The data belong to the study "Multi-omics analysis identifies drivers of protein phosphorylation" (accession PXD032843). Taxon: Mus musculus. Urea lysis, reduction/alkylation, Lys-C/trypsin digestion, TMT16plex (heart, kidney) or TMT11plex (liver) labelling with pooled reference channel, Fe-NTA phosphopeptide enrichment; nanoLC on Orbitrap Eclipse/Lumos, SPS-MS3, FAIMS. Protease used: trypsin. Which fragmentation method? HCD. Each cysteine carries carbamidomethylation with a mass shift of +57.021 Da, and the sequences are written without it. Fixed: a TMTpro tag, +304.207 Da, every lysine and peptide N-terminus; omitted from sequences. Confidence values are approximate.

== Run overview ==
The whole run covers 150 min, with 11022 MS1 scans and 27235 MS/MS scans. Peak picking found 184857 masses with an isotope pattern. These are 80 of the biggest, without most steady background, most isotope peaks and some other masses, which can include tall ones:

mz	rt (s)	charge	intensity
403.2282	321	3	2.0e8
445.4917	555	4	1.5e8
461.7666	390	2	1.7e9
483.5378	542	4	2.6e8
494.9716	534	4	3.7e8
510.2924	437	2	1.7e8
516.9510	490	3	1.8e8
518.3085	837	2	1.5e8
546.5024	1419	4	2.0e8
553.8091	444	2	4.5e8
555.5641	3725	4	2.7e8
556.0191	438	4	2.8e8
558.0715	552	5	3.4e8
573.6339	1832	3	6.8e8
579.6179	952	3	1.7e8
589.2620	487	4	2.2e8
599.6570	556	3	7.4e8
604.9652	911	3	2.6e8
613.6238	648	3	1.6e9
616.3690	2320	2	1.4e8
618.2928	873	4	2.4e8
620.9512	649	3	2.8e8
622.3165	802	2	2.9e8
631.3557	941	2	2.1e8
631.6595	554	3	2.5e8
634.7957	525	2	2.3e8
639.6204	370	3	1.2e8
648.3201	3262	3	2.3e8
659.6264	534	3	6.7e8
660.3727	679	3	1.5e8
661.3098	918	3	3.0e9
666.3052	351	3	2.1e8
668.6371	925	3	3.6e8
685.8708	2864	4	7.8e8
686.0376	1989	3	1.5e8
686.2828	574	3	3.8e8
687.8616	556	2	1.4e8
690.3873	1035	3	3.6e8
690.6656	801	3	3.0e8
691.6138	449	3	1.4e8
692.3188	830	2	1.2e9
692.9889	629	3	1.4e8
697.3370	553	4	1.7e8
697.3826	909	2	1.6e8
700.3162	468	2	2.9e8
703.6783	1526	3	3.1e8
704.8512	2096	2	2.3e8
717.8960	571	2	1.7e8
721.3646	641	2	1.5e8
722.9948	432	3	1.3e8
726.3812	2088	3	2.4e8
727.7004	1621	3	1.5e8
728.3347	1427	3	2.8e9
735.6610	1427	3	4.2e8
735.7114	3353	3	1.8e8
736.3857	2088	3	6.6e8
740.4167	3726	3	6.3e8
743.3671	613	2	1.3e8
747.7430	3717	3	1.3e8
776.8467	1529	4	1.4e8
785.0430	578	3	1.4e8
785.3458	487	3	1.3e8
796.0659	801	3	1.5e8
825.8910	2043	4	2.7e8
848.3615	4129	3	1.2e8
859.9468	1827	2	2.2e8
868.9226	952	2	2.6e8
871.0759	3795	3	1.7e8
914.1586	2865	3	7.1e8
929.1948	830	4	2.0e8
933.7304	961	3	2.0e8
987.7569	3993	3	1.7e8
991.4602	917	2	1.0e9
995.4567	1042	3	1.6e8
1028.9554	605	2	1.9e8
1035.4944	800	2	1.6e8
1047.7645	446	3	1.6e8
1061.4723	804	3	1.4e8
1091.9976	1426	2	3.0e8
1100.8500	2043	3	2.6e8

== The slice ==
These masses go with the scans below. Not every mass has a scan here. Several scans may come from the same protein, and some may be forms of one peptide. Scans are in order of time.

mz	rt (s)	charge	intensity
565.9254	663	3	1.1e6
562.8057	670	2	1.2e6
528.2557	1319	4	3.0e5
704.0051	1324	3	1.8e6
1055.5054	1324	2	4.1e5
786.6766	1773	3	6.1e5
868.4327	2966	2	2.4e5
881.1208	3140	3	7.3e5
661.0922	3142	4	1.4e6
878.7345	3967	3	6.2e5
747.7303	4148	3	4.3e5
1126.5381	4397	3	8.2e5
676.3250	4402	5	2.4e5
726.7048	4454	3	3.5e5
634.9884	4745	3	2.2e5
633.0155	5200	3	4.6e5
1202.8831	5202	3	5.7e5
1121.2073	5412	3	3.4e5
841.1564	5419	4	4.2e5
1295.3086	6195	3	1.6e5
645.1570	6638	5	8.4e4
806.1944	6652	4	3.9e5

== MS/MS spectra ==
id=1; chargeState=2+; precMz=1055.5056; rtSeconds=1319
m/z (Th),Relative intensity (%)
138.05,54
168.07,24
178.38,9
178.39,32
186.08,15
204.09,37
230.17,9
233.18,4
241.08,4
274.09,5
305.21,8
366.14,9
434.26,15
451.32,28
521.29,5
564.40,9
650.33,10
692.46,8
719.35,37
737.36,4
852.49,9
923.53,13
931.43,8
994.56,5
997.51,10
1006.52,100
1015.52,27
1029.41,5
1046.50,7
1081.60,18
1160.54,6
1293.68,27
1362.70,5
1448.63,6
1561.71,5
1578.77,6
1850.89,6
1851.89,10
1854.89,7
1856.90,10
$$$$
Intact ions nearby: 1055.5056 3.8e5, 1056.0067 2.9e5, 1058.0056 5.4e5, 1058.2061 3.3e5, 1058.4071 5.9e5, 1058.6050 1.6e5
Ions assigned: 305.21 tag ion | 434.26 b1 | 451.32 y1 | 521.29 b2 | 564.40 y2 | 650.33 b3 | 692.46 y3 | 719.35 b4-H3PO4 | 852.49 y4 | 923.53 y5 | 931.43 b6-H3PO4 | 994.56 y6 | 1006.52 prec-H3PO4++ | 1029.41 b6 | 1046.50 prec-H2O++ | 1081.60 y7 | 1160.54 b9-H3PO4 | 1293.68 y9 | 1362.70 y10-H3PO4 | 1448.63 b11-H3PO4 | 1561.71 b12-H3PO4 | 1578.77 y12-H3PO4
Proposed peptides: {"ESES[+79.9663]PDSAACQIK": "confident"}
From: InaD-like protein (Patj, Q63ZW7)

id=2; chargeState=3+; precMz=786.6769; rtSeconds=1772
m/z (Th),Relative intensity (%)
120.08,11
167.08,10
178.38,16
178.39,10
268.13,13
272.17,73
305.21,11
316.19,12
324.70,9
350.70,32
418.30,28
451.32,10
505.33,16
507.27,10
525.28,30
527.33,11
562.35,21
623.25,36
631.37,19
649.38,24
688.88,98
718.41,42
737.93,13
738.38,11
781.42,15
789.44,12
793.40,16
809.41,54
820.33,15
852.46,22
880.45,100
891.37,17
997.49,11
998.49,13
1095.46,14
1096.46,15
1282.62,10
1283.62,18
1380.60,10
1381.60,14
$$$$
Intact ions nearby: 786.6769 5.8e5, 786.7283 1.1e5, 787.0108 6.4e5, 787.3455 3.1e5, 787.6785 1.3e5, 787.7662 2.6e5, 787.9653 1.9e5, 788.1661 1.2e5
Ions assigned: 120.08 imm(F) | 272.17 y2 | 305.21 tag ion | 418.30 b1 | 505.33 b2 | 525.28 y5-H3PO4 | 562.35 b3 | 623.25 y5 | 631.37 b4-H2O | 649.38 b4 | 781.42 a5 | 809.41 b5 | 820.33 y7-H3PO4 | 852.46 a6 | 880.45 b6 | 891.37 y8-H3PO4 | 1095.46 y10-H3PO4 | 1096.46 y10-H3PO4 13C | 1380.60 y13-H3PO4 | 1381.60 y13-H3PO4 13C
Proposed peptides: {"LSGSCAPSTGFAS[+79.9663]QPSS[+79.9663]PR": "probable", "LSGSCAPSTGFAS[+79.9663]QPS[+79.9663]SPR": "unlikely"}
From: DNA helicase B (Helb, Q6NVF4)

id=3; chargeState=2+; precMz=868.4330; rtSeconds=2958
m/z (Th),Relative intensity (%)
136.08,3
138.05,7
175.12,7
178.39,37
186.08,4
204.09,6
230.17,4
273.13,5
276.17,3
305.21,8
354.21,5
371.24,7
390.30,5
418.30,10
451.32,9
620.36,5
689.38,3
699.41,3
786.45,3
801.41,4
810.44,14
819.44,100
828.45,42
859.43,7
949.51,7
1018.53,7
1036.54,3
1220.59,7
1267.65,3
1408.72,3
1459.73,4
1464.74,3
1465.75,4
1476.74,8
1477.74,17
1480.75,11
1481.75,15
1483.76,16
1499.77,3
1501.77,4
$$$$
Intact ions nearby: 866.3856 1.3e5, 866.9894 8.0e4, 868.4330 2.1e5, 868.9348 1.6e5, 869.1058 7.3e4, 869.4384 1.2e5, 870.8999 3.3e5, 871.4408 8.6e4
Ions assigned: 136.08 imm(Y) | 175.12 y1 | 305.21 tag ion | 354.21 y3-NH3 | 371.24 y3 | 390.30 a1 | 418.30 b1 | 620.36 b3 | 689.38 b4-H3PO4 | 699.41 y6 | 786.45 y7 | 819.44 prec-H3PO4++ | 859.43 prec-H2O++ | 949.51 y8 | 1018.53 y9-H3PO4 | 1220.59 y11-H3PO4 | 1267.65 b9-H3PO4
Proposed peptides: {"LSDS[+79.9663]YSNTLPVR": "probable"}
From: BAR/IMD domain-containing adapter protein 2 (Baiap2, Q8BKX1)

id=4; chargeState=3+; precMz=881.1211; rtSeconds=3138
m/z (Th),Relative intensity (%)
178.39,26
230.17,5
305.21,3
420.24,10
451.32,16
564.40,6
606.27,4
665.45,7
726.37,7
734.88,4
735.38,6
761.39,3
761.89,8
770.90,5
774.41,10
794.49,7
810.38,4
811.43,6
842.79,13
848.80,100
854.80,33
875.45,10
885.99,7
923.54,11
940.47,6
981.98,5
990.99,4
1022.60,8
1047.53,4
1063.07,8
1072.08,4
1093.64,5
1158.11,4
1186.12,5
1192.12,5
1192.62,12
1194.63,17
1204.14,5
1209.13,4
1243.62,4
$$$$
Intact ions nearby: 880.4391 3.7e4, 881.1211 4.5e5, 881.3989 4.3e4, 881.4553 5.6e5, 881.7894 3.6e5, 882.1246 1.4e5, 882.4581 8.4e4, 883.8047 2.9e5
Ions assigned: 305.21 tag ion | 420.24 b1 | 451.32 y1 | 564.40 y2 | 606.27 b7++ | 665.45 y3 | 761.39 b11-H3PO4++ | 774.41 b4-H3PO4 | 794.49 y4 | 810.38 b11++ | 875.45 prec-NH3+++ | 923.54 y5 | 1022.60 y6 | 1093.64 y7
Proposed peptides: {"DERS[+79.9663]PQNLSHAVEETLK": "probable"}
From: Symplekin (Sympk, Q3U2B5)

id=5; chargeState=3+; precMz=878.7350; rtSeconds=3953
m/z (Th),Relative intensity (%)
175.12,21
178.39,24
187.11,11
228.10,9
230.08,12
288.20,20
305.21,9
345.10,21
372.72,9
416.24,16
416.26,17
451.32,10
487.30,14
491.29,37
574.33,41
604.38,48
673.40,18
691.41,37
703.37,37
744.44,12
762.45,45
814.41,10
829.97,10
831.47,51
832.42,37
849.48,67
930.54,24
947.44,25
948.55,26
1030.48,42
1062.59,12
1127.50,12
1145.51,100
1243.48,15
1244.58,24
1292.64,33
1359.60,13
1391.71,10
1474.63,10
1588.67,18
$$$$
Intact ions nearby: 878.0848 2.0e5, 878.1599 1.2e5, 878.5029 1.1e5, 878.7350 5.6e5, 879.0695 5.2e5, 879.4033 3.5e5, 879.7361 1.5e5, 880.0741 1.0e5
Ions assigned: 175.12 y1 | 187.11 int. SV | 230.08 int. ND | 288.20 y2 | 305.21 tag ion | 345.10 int. NDD | 416.26 y3 | 487.30 y4 | 491.29 b1 | 574.33 y5 | 604.38 b2 | 673.40 b3-H2O | 691.41 b3 | 703.37 y6 | 744.44 b4-H2O | 762.45 b4 | 814.41 y7-H2O | 831.47 b5-H2O | 832.42 y7 | 849.48 b5 | 930.54 b6-H2O | 947.44 y8 | 948.55 b6 | 1030.48 y9-H3PO4 | 1062.59 b7 | 1145.51 y10-H3PO4 | 1243.48 y10 | 1244.58 y11-H3PO4 | 1292.64 b9 | 1359.60 y12-H3PO4 | 1391.71 b10 | 1474.63 y13-H3PO4 | 1588.67 y14-H3PO4
Proposed peptides: {"WLSASVNDDVDT[+79.9663]DEESAQLR": "confident"}
From: DNA helicase B (Helb, Q6NVF4)

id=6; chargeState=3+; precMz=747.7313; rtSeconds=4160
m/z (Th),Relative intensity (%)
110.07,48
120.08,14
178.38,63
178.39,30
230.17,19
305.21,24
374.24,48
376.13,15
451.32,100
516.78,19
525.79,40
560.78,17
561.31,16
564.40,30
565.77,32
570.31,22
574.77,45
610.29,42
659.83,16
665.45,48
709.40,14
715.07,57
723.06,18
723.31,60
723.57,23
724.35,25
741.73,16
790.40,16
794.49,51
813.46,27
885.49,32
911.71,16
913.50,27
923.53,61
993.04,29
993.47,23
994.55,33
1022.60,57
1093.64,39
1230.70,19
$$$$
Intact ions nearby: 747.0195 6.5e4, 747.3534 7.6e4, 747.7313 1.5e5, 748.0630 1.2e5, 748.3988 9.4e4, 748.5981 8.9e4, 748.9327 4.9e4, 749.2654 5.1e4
Against scan 4, this peptide measures about 400.17 Da lighter. The peaks in common include scan 4's y1, y2, y3, y4, y5, y6 and y7. Moved by the same mass, divided by the ion's charge: that scan's b11++ to 610.29 (b8++ here).
Ions assigned: 110.07 imm(H) | 305.21 tag ion | 451.32 y1 | 525.79 b7-H3PO4++ | 561.31 b8-H3PO4++ | 564.40 y2 | 565.77 b7-H2O++ | 574.77 b7++ | 610.29 b8++ | 659.83 b9++ | 665.45 y3 | 715.07 prec-H3PO4+++ | 724.35 b10++ | 741.73 prec-H2O+++ | 790.40 b12-H3PO4++ | 794.49 y4 | 885.49 y13++ | 913.50 b6-H3PO4 | 923.53 y5 | 993.47 b6-H2O | 1022.60 y6 | 1093.64 y7 | 1230.70 y8
Proposed peptides: {"S[+79.9663]PQNLSHAVEETLK": "confident"}
From: Symplekin (Sympk, Q3U2B5)

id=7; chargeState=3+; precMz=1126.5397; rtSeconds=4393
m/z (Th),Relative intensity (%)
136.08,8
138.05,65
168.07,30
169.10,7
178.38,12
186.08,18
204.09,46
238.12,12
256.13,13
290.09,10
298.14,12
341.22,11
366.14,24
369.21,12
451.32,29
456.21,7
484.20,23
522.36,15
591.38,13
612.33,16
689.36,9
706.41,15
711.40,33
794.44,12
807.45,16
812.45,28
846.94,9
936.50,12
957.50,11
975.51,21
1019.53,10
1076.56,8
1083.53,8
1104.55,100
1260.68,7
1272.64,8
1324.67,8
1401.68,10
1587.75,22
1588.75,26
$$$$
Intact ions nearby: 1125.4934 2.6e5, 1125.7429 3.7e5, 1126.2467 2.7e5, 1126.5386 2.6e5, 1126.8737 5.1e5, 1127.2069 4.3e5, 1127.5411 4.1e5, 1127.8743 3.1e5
Ions assigned: 136.08 imm(Y) | 169.10 int. PA | 238.12 int. PSA-H2O | 256.13 int. PSA | 298.14 int. EPA | 369.21 int. PSAI | 451.32 y1 | 484.20 int. PAEGE | 522.36 y2 | 591.38 y3-H3PO4 | 612.33 b3 | 689.36 y3 | 706.41 y4-H3PO4 | 711.40 b4 | 794.44 b5-H2O | 807.45 y5-H3PO4 | 812.45 b5 | 846.94 y13-H3PO4++ | 936.50 y6-H3PO4 | 957.50 b6-H2O | 975.51 b6 | 1076.56 a7 | 1083.53 y7-H3PO4 | 1104.55 b7 | 1272.64 b9 | 1324.67 y9-H3PO4 | 1401.68 b10 | 1587.75 b12 | 1588.75 y11-H2O
Proposed peptides: {"GSYVTYEPAEGEPSAILQM[+15.9949]ETDS[+79.9663]AK": "confident"}
From: Small cell adhesion glycoprotein (Smagp, Q99KC7)

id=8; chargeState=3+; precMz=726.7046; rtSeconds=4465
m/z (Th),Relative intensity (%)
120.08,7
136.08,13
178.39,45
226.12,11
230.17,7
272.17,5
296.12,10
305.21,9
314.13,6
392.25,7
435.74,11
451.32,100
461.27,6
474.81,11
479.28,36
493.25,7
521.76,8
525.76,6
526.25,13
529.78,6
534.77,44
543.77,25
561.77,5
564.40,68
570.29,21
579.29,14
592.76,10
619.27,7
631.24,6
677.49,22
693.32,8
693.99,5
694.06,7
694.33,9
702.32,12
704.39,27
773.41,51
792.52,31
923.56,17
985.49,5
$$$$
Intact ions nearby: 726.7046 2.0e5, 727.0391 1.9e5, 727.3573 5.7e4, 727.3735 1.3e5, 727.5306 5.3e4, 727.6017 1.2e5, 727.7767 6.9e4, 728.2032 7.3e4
Ions assigned: 226.12 int. PQ | 296.12 int. PDT-H2O | 305.21 tag ion | 314.13 int. PDT | 392.25 b1 | 451.32 y1 | 461.27 b2-H2O | 479.28 b2 | 564.40 y2 | 631.24 int. PDTAMD | 677.49 y3 | 704.39 b4 | 773.41 b5-H3PO4 | 792.52 y4 | 923.56 y5 | 985.49 b7-H3PO4
Proposed peptides: {"SSPQS[+79.9663]PDTAMDLLK": "confident"}
From: High mobility group protein 2-like 1 (Hmgxb4, Q80Y32)

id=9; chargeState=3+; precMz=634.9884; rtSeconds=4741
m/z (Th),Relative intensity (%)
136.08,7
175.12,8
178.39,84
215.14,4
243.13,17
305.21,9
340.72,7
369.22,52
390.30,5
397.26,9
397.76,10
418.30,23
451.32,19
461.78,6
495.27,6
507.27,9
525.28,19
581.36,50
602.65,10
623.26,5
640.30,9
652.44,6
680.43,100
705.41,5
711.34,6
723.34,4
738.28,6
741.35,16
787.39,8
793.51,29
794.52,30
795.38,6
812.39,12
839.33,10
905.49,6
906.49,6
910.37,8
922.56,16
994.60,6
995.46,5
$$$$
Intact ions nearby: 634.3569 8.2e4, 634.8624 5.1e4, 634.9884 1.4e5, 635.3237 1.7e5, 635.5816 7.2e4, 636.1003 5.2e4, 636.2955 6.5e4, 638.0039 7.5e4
Ions assigned: 136.08 imm(Y) | 175.12 y1 | 215.14 int. LE-CO | 243.13 int. LE | 305.21 tag ion | 369.22 y3 | 390.30 a1 | 418.30 b1 | 525.28 y5-H3PO4 | 581.36 b2 | 623.26 y5 | 640.30 y6-H3PO4 | 652.44 a3 | 680.43 b3 | 738.28 y6 | 741.35 y7-H3PO4 | 793.51 b4 | 812.39 y8-H3PO4 | 839.33 y7 | 910.37 y8 | 922.56 b5
Proposed peptides: {"LYVLEAATDSS[+79.9663]PPR": "probable", "LYVLEAATDS[+79.9663]SPPR": "unlikely"}
From: Neurobeachin-like protein 2 (Nbeal2, Q6ZQA0)

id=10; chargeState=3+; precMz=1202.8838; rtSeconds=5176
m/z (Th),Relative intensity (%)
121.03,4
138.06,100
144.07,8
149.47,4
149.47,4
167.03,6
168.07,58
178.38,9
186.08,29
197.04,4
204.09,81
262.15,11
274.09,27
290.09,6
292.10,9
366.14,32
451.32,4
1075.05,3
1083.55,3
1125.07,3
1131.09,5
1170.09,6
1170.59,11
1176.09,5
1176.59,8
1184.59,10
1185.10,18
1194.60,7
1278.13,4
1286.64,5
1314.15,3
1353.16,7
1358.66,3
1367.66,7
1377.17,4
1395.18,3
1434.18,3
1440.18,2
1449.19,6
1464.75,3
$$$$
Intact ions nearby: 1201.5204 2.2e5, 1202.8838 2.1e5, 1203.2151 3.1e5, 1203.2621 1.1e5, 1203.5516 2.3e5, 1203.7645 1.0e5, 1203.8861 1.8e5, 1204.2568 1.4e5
Ions assigned: none
Proposed peptides: no confident match

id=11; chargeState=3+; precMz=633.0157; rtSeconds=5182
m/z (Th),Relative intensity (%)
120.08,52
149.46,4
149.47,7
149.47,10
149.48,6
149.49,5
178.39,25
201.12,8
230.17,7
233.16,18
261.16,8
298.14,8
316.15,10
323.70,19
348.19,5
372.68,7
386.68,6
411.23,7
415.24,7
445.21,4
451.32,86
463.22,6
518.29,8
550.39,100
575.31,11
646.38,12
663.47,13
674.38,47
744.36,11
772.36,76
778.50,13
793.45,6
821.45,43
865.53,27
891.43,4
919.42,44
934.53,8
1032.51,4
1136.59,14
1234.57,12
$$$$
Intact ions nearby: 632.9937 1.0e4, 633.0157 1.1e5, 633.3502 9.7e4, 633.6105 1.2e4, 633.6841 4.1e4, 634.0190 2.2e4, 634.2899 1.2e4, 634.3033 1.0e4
Ions assigned: 120.08 imm(F) | 201.12 int. IS | 233.16 int. FI-CO | 261.16 int. FI | 298.14 int. ISD-H2O | 316.15 int. ISD | 348.19 int. FIS | 451.32 y1 | 463.22 int. FISD | 518.29 b3-H3PO4 | 550.39 y2 | 575.31 b4-H3PO4 | 663.47 y3 | 674.38 b5-H3PO4 | 744.36 a5 | 772.36 b5 | 778.50 y4 | 821.45 b6-H3PO4 | 865.53 y5 | 891.43 a6 | 919.42 b6 | 934.53 b7-H3PO4 | 1032.51 b7 | 1136.59 b9-H3PO4 | 1234.57 b9
Proposed peptides: {"SGS[+79.9663]GVFISDIVK": "possible", "S[+79.9663]GSGVFISDIVK": "possible"}
From: InaD-like protein (Patj, Q63ZW7)

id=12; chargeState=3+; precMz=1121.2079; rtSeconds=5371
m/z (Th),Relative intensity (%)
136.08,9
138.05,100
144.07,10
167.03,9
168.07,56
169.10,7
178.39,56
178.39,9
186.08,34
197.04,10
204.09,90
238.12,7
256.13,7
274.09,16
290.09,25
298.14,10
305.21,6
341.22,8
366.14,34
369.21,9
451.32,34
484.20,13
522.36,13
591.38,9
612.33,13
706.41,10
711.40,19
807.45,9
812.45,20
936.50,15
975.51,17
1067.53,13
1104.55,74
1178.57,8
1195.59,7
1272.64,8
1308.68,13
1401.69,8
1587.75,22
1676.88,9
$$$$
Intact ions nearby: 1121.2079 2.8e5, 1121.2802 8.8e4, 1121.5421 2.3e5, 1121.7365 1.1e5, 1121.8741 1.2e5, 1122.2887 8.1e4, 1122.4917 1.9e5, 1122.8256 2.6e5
Relative to scan 7, this peptide measures about 16.00 Da lighter. Shared peaks include scan 7's b5, b6, b7, b9, b10, b12, y1 and y2.
Ions assigned: 136.08 imm(Y) | 238.12 int. PSA-H2O | 256.13 int. PSA | 298.14 int. EPA | 305.21 tag ion | 369.21 int. PSAI | 451.32 y1 | 484.20 int. PAEGE | 522.36 y2 | 591.38 y3-H3PO4 | 612.33 b3 | 706.41 y4-H3PO4 | 711.40 b4 | 807.45 y5-H3PO4 | 812.45 b5 | 936.50 y6-H3PO4 | 975.51 b6 | 1067.53 y7-H3PO4 | 1104.55 b7 | 1195.59 y8-H3PO4 | 1272.64 b9 | 1308.68 y9-H3PO4 | 1401.69 b10 | 1587.75 b12 | 1676.88 y13-H3PO4
Proposed peptides: {"GSYVTYEPAEGEPSAILQMETDS[+79.9663]AK": "probable"}
From: Small cell adhesion glycoprotein (Smagp, Q99KC7)

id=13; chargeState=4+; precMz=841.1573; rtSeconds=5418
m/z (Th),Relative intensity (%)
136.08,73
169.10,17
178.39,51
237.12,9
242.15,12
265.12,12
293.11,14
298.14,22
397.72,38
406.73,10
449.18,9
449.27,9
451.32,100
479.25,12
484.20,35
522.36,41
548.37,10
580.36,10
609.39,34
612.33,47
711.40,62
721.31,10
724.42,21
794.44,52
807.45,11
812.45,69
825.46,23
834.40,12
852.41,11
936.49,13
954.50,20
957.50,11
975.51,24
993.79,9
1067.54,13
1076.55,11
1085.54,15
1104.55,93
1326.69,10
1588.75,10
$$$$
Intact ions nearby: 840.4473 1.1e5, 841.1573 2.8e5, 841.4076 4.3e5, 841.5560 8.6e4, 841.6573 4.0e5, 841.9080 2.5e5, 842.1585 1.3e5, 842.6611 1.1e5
The same neutral mass as scan 12, at another charge. A modification may sit on another residue here, which would move the fragments between the two sites. Shared peaks include that scan's b3, b4, b5, b6, b7, y1 and y2.
Ions assigned: 136.08 imm(Y) | 169.10 int. PA | 237.12 int. TY-CO | 242.15 int. LQ | 265.12 int. TY | 293.11 int. YE | 298.14 int. EPA | 449.18 int. PS[+79.9663]AI | 449.27 b2 | 451.32 y1 | 484.20 int. PAEGE | 522.36 y2 | 609.39 y3 | 612.33 b3 | 711.40 b4 | 724.42 y4 | 794.44 b5-H2O | 807.45 y5-H2O | 812.45 b5 | 825.46 y5 | 936.49 y6-H2O | 954.50 y6 | 957.50 b6-H2O | 975.51 b6 | 1067.54 y7-H2O | 1076.55 a7 | 1085.54 y7 | 1104.55 b7 | 1326.69 y9
Proposed peptides: {"GSYVTYEPAEGEPS[+79.9663]AILQMETDSAK": "confident"}
From: Small cell adhesion glycoprotein (Smagp, Q99KC7)

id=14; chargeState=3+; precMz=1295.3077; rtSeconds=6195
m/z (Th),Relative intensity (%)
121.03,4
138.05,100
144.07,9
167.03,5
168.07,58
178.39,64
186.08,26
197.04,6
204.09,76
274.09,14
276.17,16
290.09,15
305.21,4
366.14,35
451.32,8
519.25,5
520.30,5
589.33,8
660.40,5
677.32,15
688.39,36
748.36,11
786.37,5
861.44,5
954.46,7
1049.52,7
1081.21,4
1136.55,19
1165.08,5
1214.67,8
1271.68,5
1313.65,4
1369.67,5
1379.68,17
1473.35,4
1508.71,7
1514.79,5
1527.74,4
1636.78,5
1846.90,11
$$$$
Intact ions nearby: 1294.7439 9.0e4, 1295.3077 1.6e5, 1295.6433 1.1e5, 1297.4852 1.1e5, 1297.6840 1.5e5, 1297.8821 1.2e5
Ions assigned: 276.17 y2 | 305.21 tag ion | 519.25 y4 | 520.30 b2 | 589.33 b3-H3PO4 | 677.32 y6 | 688.39 b4-H3PO4 | 748.36 y7 | 786.37 b4 | 861.44 y8 | 954.46 b6 | 1049.52 y10 | 1136.55 y11 | 1165.08 y24++ | 1214.67 b10-H3PO4 | 1271.68 b11-H3PO4 | 1369.67 b11 | 1379.68 y14 | 1508.71 y15 | 1514.79 b13-H3PO4 | 1636.78 y16
Proposed peptides: {"SQS[+79.9663]VPASTGLGWGPGLGTPLQEGSVSSTLAGTQDTR": "probable", "S[+79.9663]QSVPASTGLGWGPGLGTPLQEGSVSSTLAGTQDTR": "unlikely"}
From: Neurobeachin-like protein 2 (Nbeal2, Q6ZQA0)

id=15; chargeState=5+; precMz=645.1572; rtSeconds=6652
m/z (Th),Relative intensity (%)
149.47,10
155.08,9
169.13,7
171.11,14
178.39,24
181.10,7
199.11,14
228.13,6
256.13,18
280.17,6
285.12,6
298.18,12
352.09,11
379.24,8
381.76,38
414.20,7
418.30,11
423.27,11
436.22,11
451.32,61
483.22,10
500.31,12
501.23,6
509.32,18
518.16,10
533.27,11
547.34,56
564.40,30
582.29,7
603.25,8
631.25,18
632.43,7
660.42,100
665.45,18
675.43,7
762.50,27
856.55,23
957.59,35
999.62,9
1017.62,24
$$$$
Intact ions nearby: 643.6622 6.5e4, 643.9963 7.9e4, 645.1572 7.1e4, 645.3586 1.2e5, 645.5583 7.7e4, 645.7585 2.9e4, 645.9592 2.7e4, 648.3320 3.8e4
Ions assigned: 155.08 int. PG | 171.11 int. TP-CO | 181.10 int. TP-H2O | 199.11 int. TP | 256.13 int. PGT | 280.17 int. PVT-H2O | 298.18 int. PVT | 352.09 int. PSS[+79.9663] | 381.76 y4++ | 414.20 int. PTSQ | 418.30 b1 | 423.27 y5-H2O++ | 451.32 y1 | 500.31 y7-H2O++ | 501.23 int. PTSQS | 509.32 y7++ | 547.34 b2 | 564.40 y2 | 632.43 a3 | 660.42 b3 | 665.45 y3 | 762.50 y4 | 856.55 b5 | 957.59 b6 | 999.62 y7-H2O | 1017.62 y7
Proposed peptides: {"IEIPVTPTSQSVPSS[+79.9663]PSIPGTPTLK": "possible", "IEIPVTPTSQS[+79.9663]VPSSPSIPGTPTLK": "unlikely", "IEIPVTPTS[+79.9663]QSVPSSPSIPGTPTLK": "unlikely", "IEIPVTPTSQSVPS[+79.9663]SPSIPGTPTLK": "unlikely"}
From: mRNA (2'-O-methyladenosine-N(6)-)-methyltransferase (Pcif1, P59114), if the peptide is right

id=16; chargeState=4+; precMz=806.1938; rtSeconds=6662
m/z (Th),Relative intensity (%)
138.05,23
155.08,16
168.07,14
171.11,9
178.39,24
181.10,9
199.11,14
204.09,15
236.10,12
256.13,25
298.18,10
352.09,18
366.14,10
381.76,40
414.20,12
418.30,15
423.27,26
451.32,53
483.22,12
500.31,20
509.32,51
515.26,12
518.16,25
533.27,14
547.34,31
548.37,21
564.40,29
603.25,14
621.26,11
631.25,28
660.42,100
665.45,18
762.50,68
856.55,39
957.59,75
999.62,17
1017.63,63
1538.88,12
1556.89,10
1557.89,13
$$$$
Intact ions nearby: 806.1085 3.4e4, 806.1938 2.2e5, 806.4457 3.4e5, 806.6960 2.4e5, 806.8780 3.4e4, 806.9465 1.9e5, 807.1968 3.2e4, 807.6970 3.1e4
Ions assigned: 155.08 int. PG | 171.11 int. TP-CO | 181.10 int. TP-H2O | 199.11 int. TP | 256.13 int. PGT | 298.18 int. PVT | 352.09 int. PSS[+79.9663] | 381.76 y4++ | 414.20 int. PTSQ | 418.30 b1 | 423.27 y5-H2O++ | 451.32 y1 | 500.31 y7-H2O++ | 509.32 y7++ | 547.34 b2 | 564.40 y2 | 660.42 b3 | 665.45 y3 | 762.50 y4 | 856.55 b5 | 957.59 b6 | 999.62 y7-H2O | 1017.63 y7 | 1538.88 b12-H2O | 1556.89 b12 | 1557.89 b12 13C
Proposed peptides: {"IEIPVTPTSQSVPSS[+79.9663]PSIPGTPTLK": "possible", "IEIPVTPTSQSVPSSPS[+79.9663]IPGTPTLK": "unlikely", "IEIPVTPTSQSVPS[+79.9663]SPSIPGTPTLK": "unlikely", "IEIPVTPTSQS[+79.9663]VPSSPSIPGTPTLK": "unlikely"}
From: mRNA (2'-O-methyladenosine-N(6)-)-methyltransferase (Pcif1, P59114), if the peptide is right

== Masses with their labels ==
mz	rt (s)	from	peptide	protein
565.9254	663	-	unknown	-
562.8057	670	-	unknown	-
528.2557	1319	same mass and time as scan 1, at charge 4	ESES[+79.9663]PDSAACQIK	Patj
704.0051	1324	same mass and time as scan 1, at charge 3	ESES[+79.9663]PDSAACQIK	Patj
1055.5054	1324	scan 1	ESES[+79.9663]PDSAACQIK	Patj
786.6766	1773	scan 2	LSGSCAPSTGFAS[+79.9663]QPSS[+79.9663]PR (site uncertain)	Helb
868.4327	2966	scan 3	LSDS[+79.9663]YSNTLPVR	Baiap2
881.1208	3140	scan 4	DERS[+79.9663]PQNLSHAVEETLK	Sympk
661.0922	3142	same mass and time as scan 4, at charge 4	DERS[+79.9663]PQNLSHAVEETLK	Sympk
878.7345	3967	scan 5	WLSASVNDDVDT[+79.9663]DEESAQLR	Helb
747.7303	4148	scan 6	S[+79.9663]PQNLSHAVEETLK	Sympk
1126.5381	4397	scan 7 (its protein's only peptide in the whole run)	GSYVTYEPAEGEPSAILQM[+15.9949]ETDS[+79.9663]AK	Smagp (rests on one peptide)
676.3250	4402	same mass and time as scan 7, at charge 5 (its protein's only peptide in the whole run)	GSYVTYEPAEGEPSAILQM[+15.9949]ETDS[+79.9663]AK	Smagp (rests on one peptide)
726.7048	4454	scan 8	SSPQS[+79.9663]PDTAMDLLK	Hmgxb4
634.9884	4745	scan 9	LYVLEAATDSS[+79.9663]PPR (site uncertain)	Nbeal2
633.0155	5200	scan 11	SGS[+79.9663]GVFISDIVK (site uncertain)	Patj
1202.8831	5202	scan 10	unknown	-
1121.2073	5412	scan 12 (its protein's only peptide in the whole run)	GSYVTYEPAEGEPSAILQMETDS[+79.9663]AK	Smagp (rests on one peptide)
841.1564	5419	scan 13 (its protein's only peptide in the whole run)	GSYVTYEPAEGEPS[+79.9663]AILQMETDSAK	Smagp (rests on one peptide)
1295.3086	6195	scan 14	SQS[+79.9663]VPASTGLGWGPGLGTPLQEGSVSSTLAGTQDTR (site uncertain)	Nbeal2
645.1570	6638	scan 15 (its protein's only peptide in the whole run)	IEIPVTPTSQSVPSS[+79.9663]PSIPGTPTLK (only a guess)	Pcif1, if the peptide is right (rests on one peptide)
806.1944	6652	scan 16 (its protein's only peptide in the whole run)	IEIPVTPTSQSVPSS[+79.9663]PSIPGTPTLK (only a guess)	Pcif1, if the peptide is right (rests on one peptide)

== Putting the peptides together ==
- Scans 1 and 11: 2 peptides of InaD-like protein (Patj, Q63ZW7). These scans cover residues 1397-1409 and 1588-1599 of its 1834 residues.
- Scans 2 and 5: 2 peptides of DNA helicase B (Helb, Q6NVF4). These scans cover residues 930-948 and 981-1000 of its 1074 residues.
- Scans 4 and 6: 2 peptides of Symplekin (Sympk, Q3U2B5). These scans cover residues 1251-1267 of its 1282 residues.
- Scans 9 and 14: 2 peptides of Neurobeachin-like protein 2 (Nbeal2, Q6ZQA0). These scans cover residues 756-791 and 1287-1300 of its 2742 residues.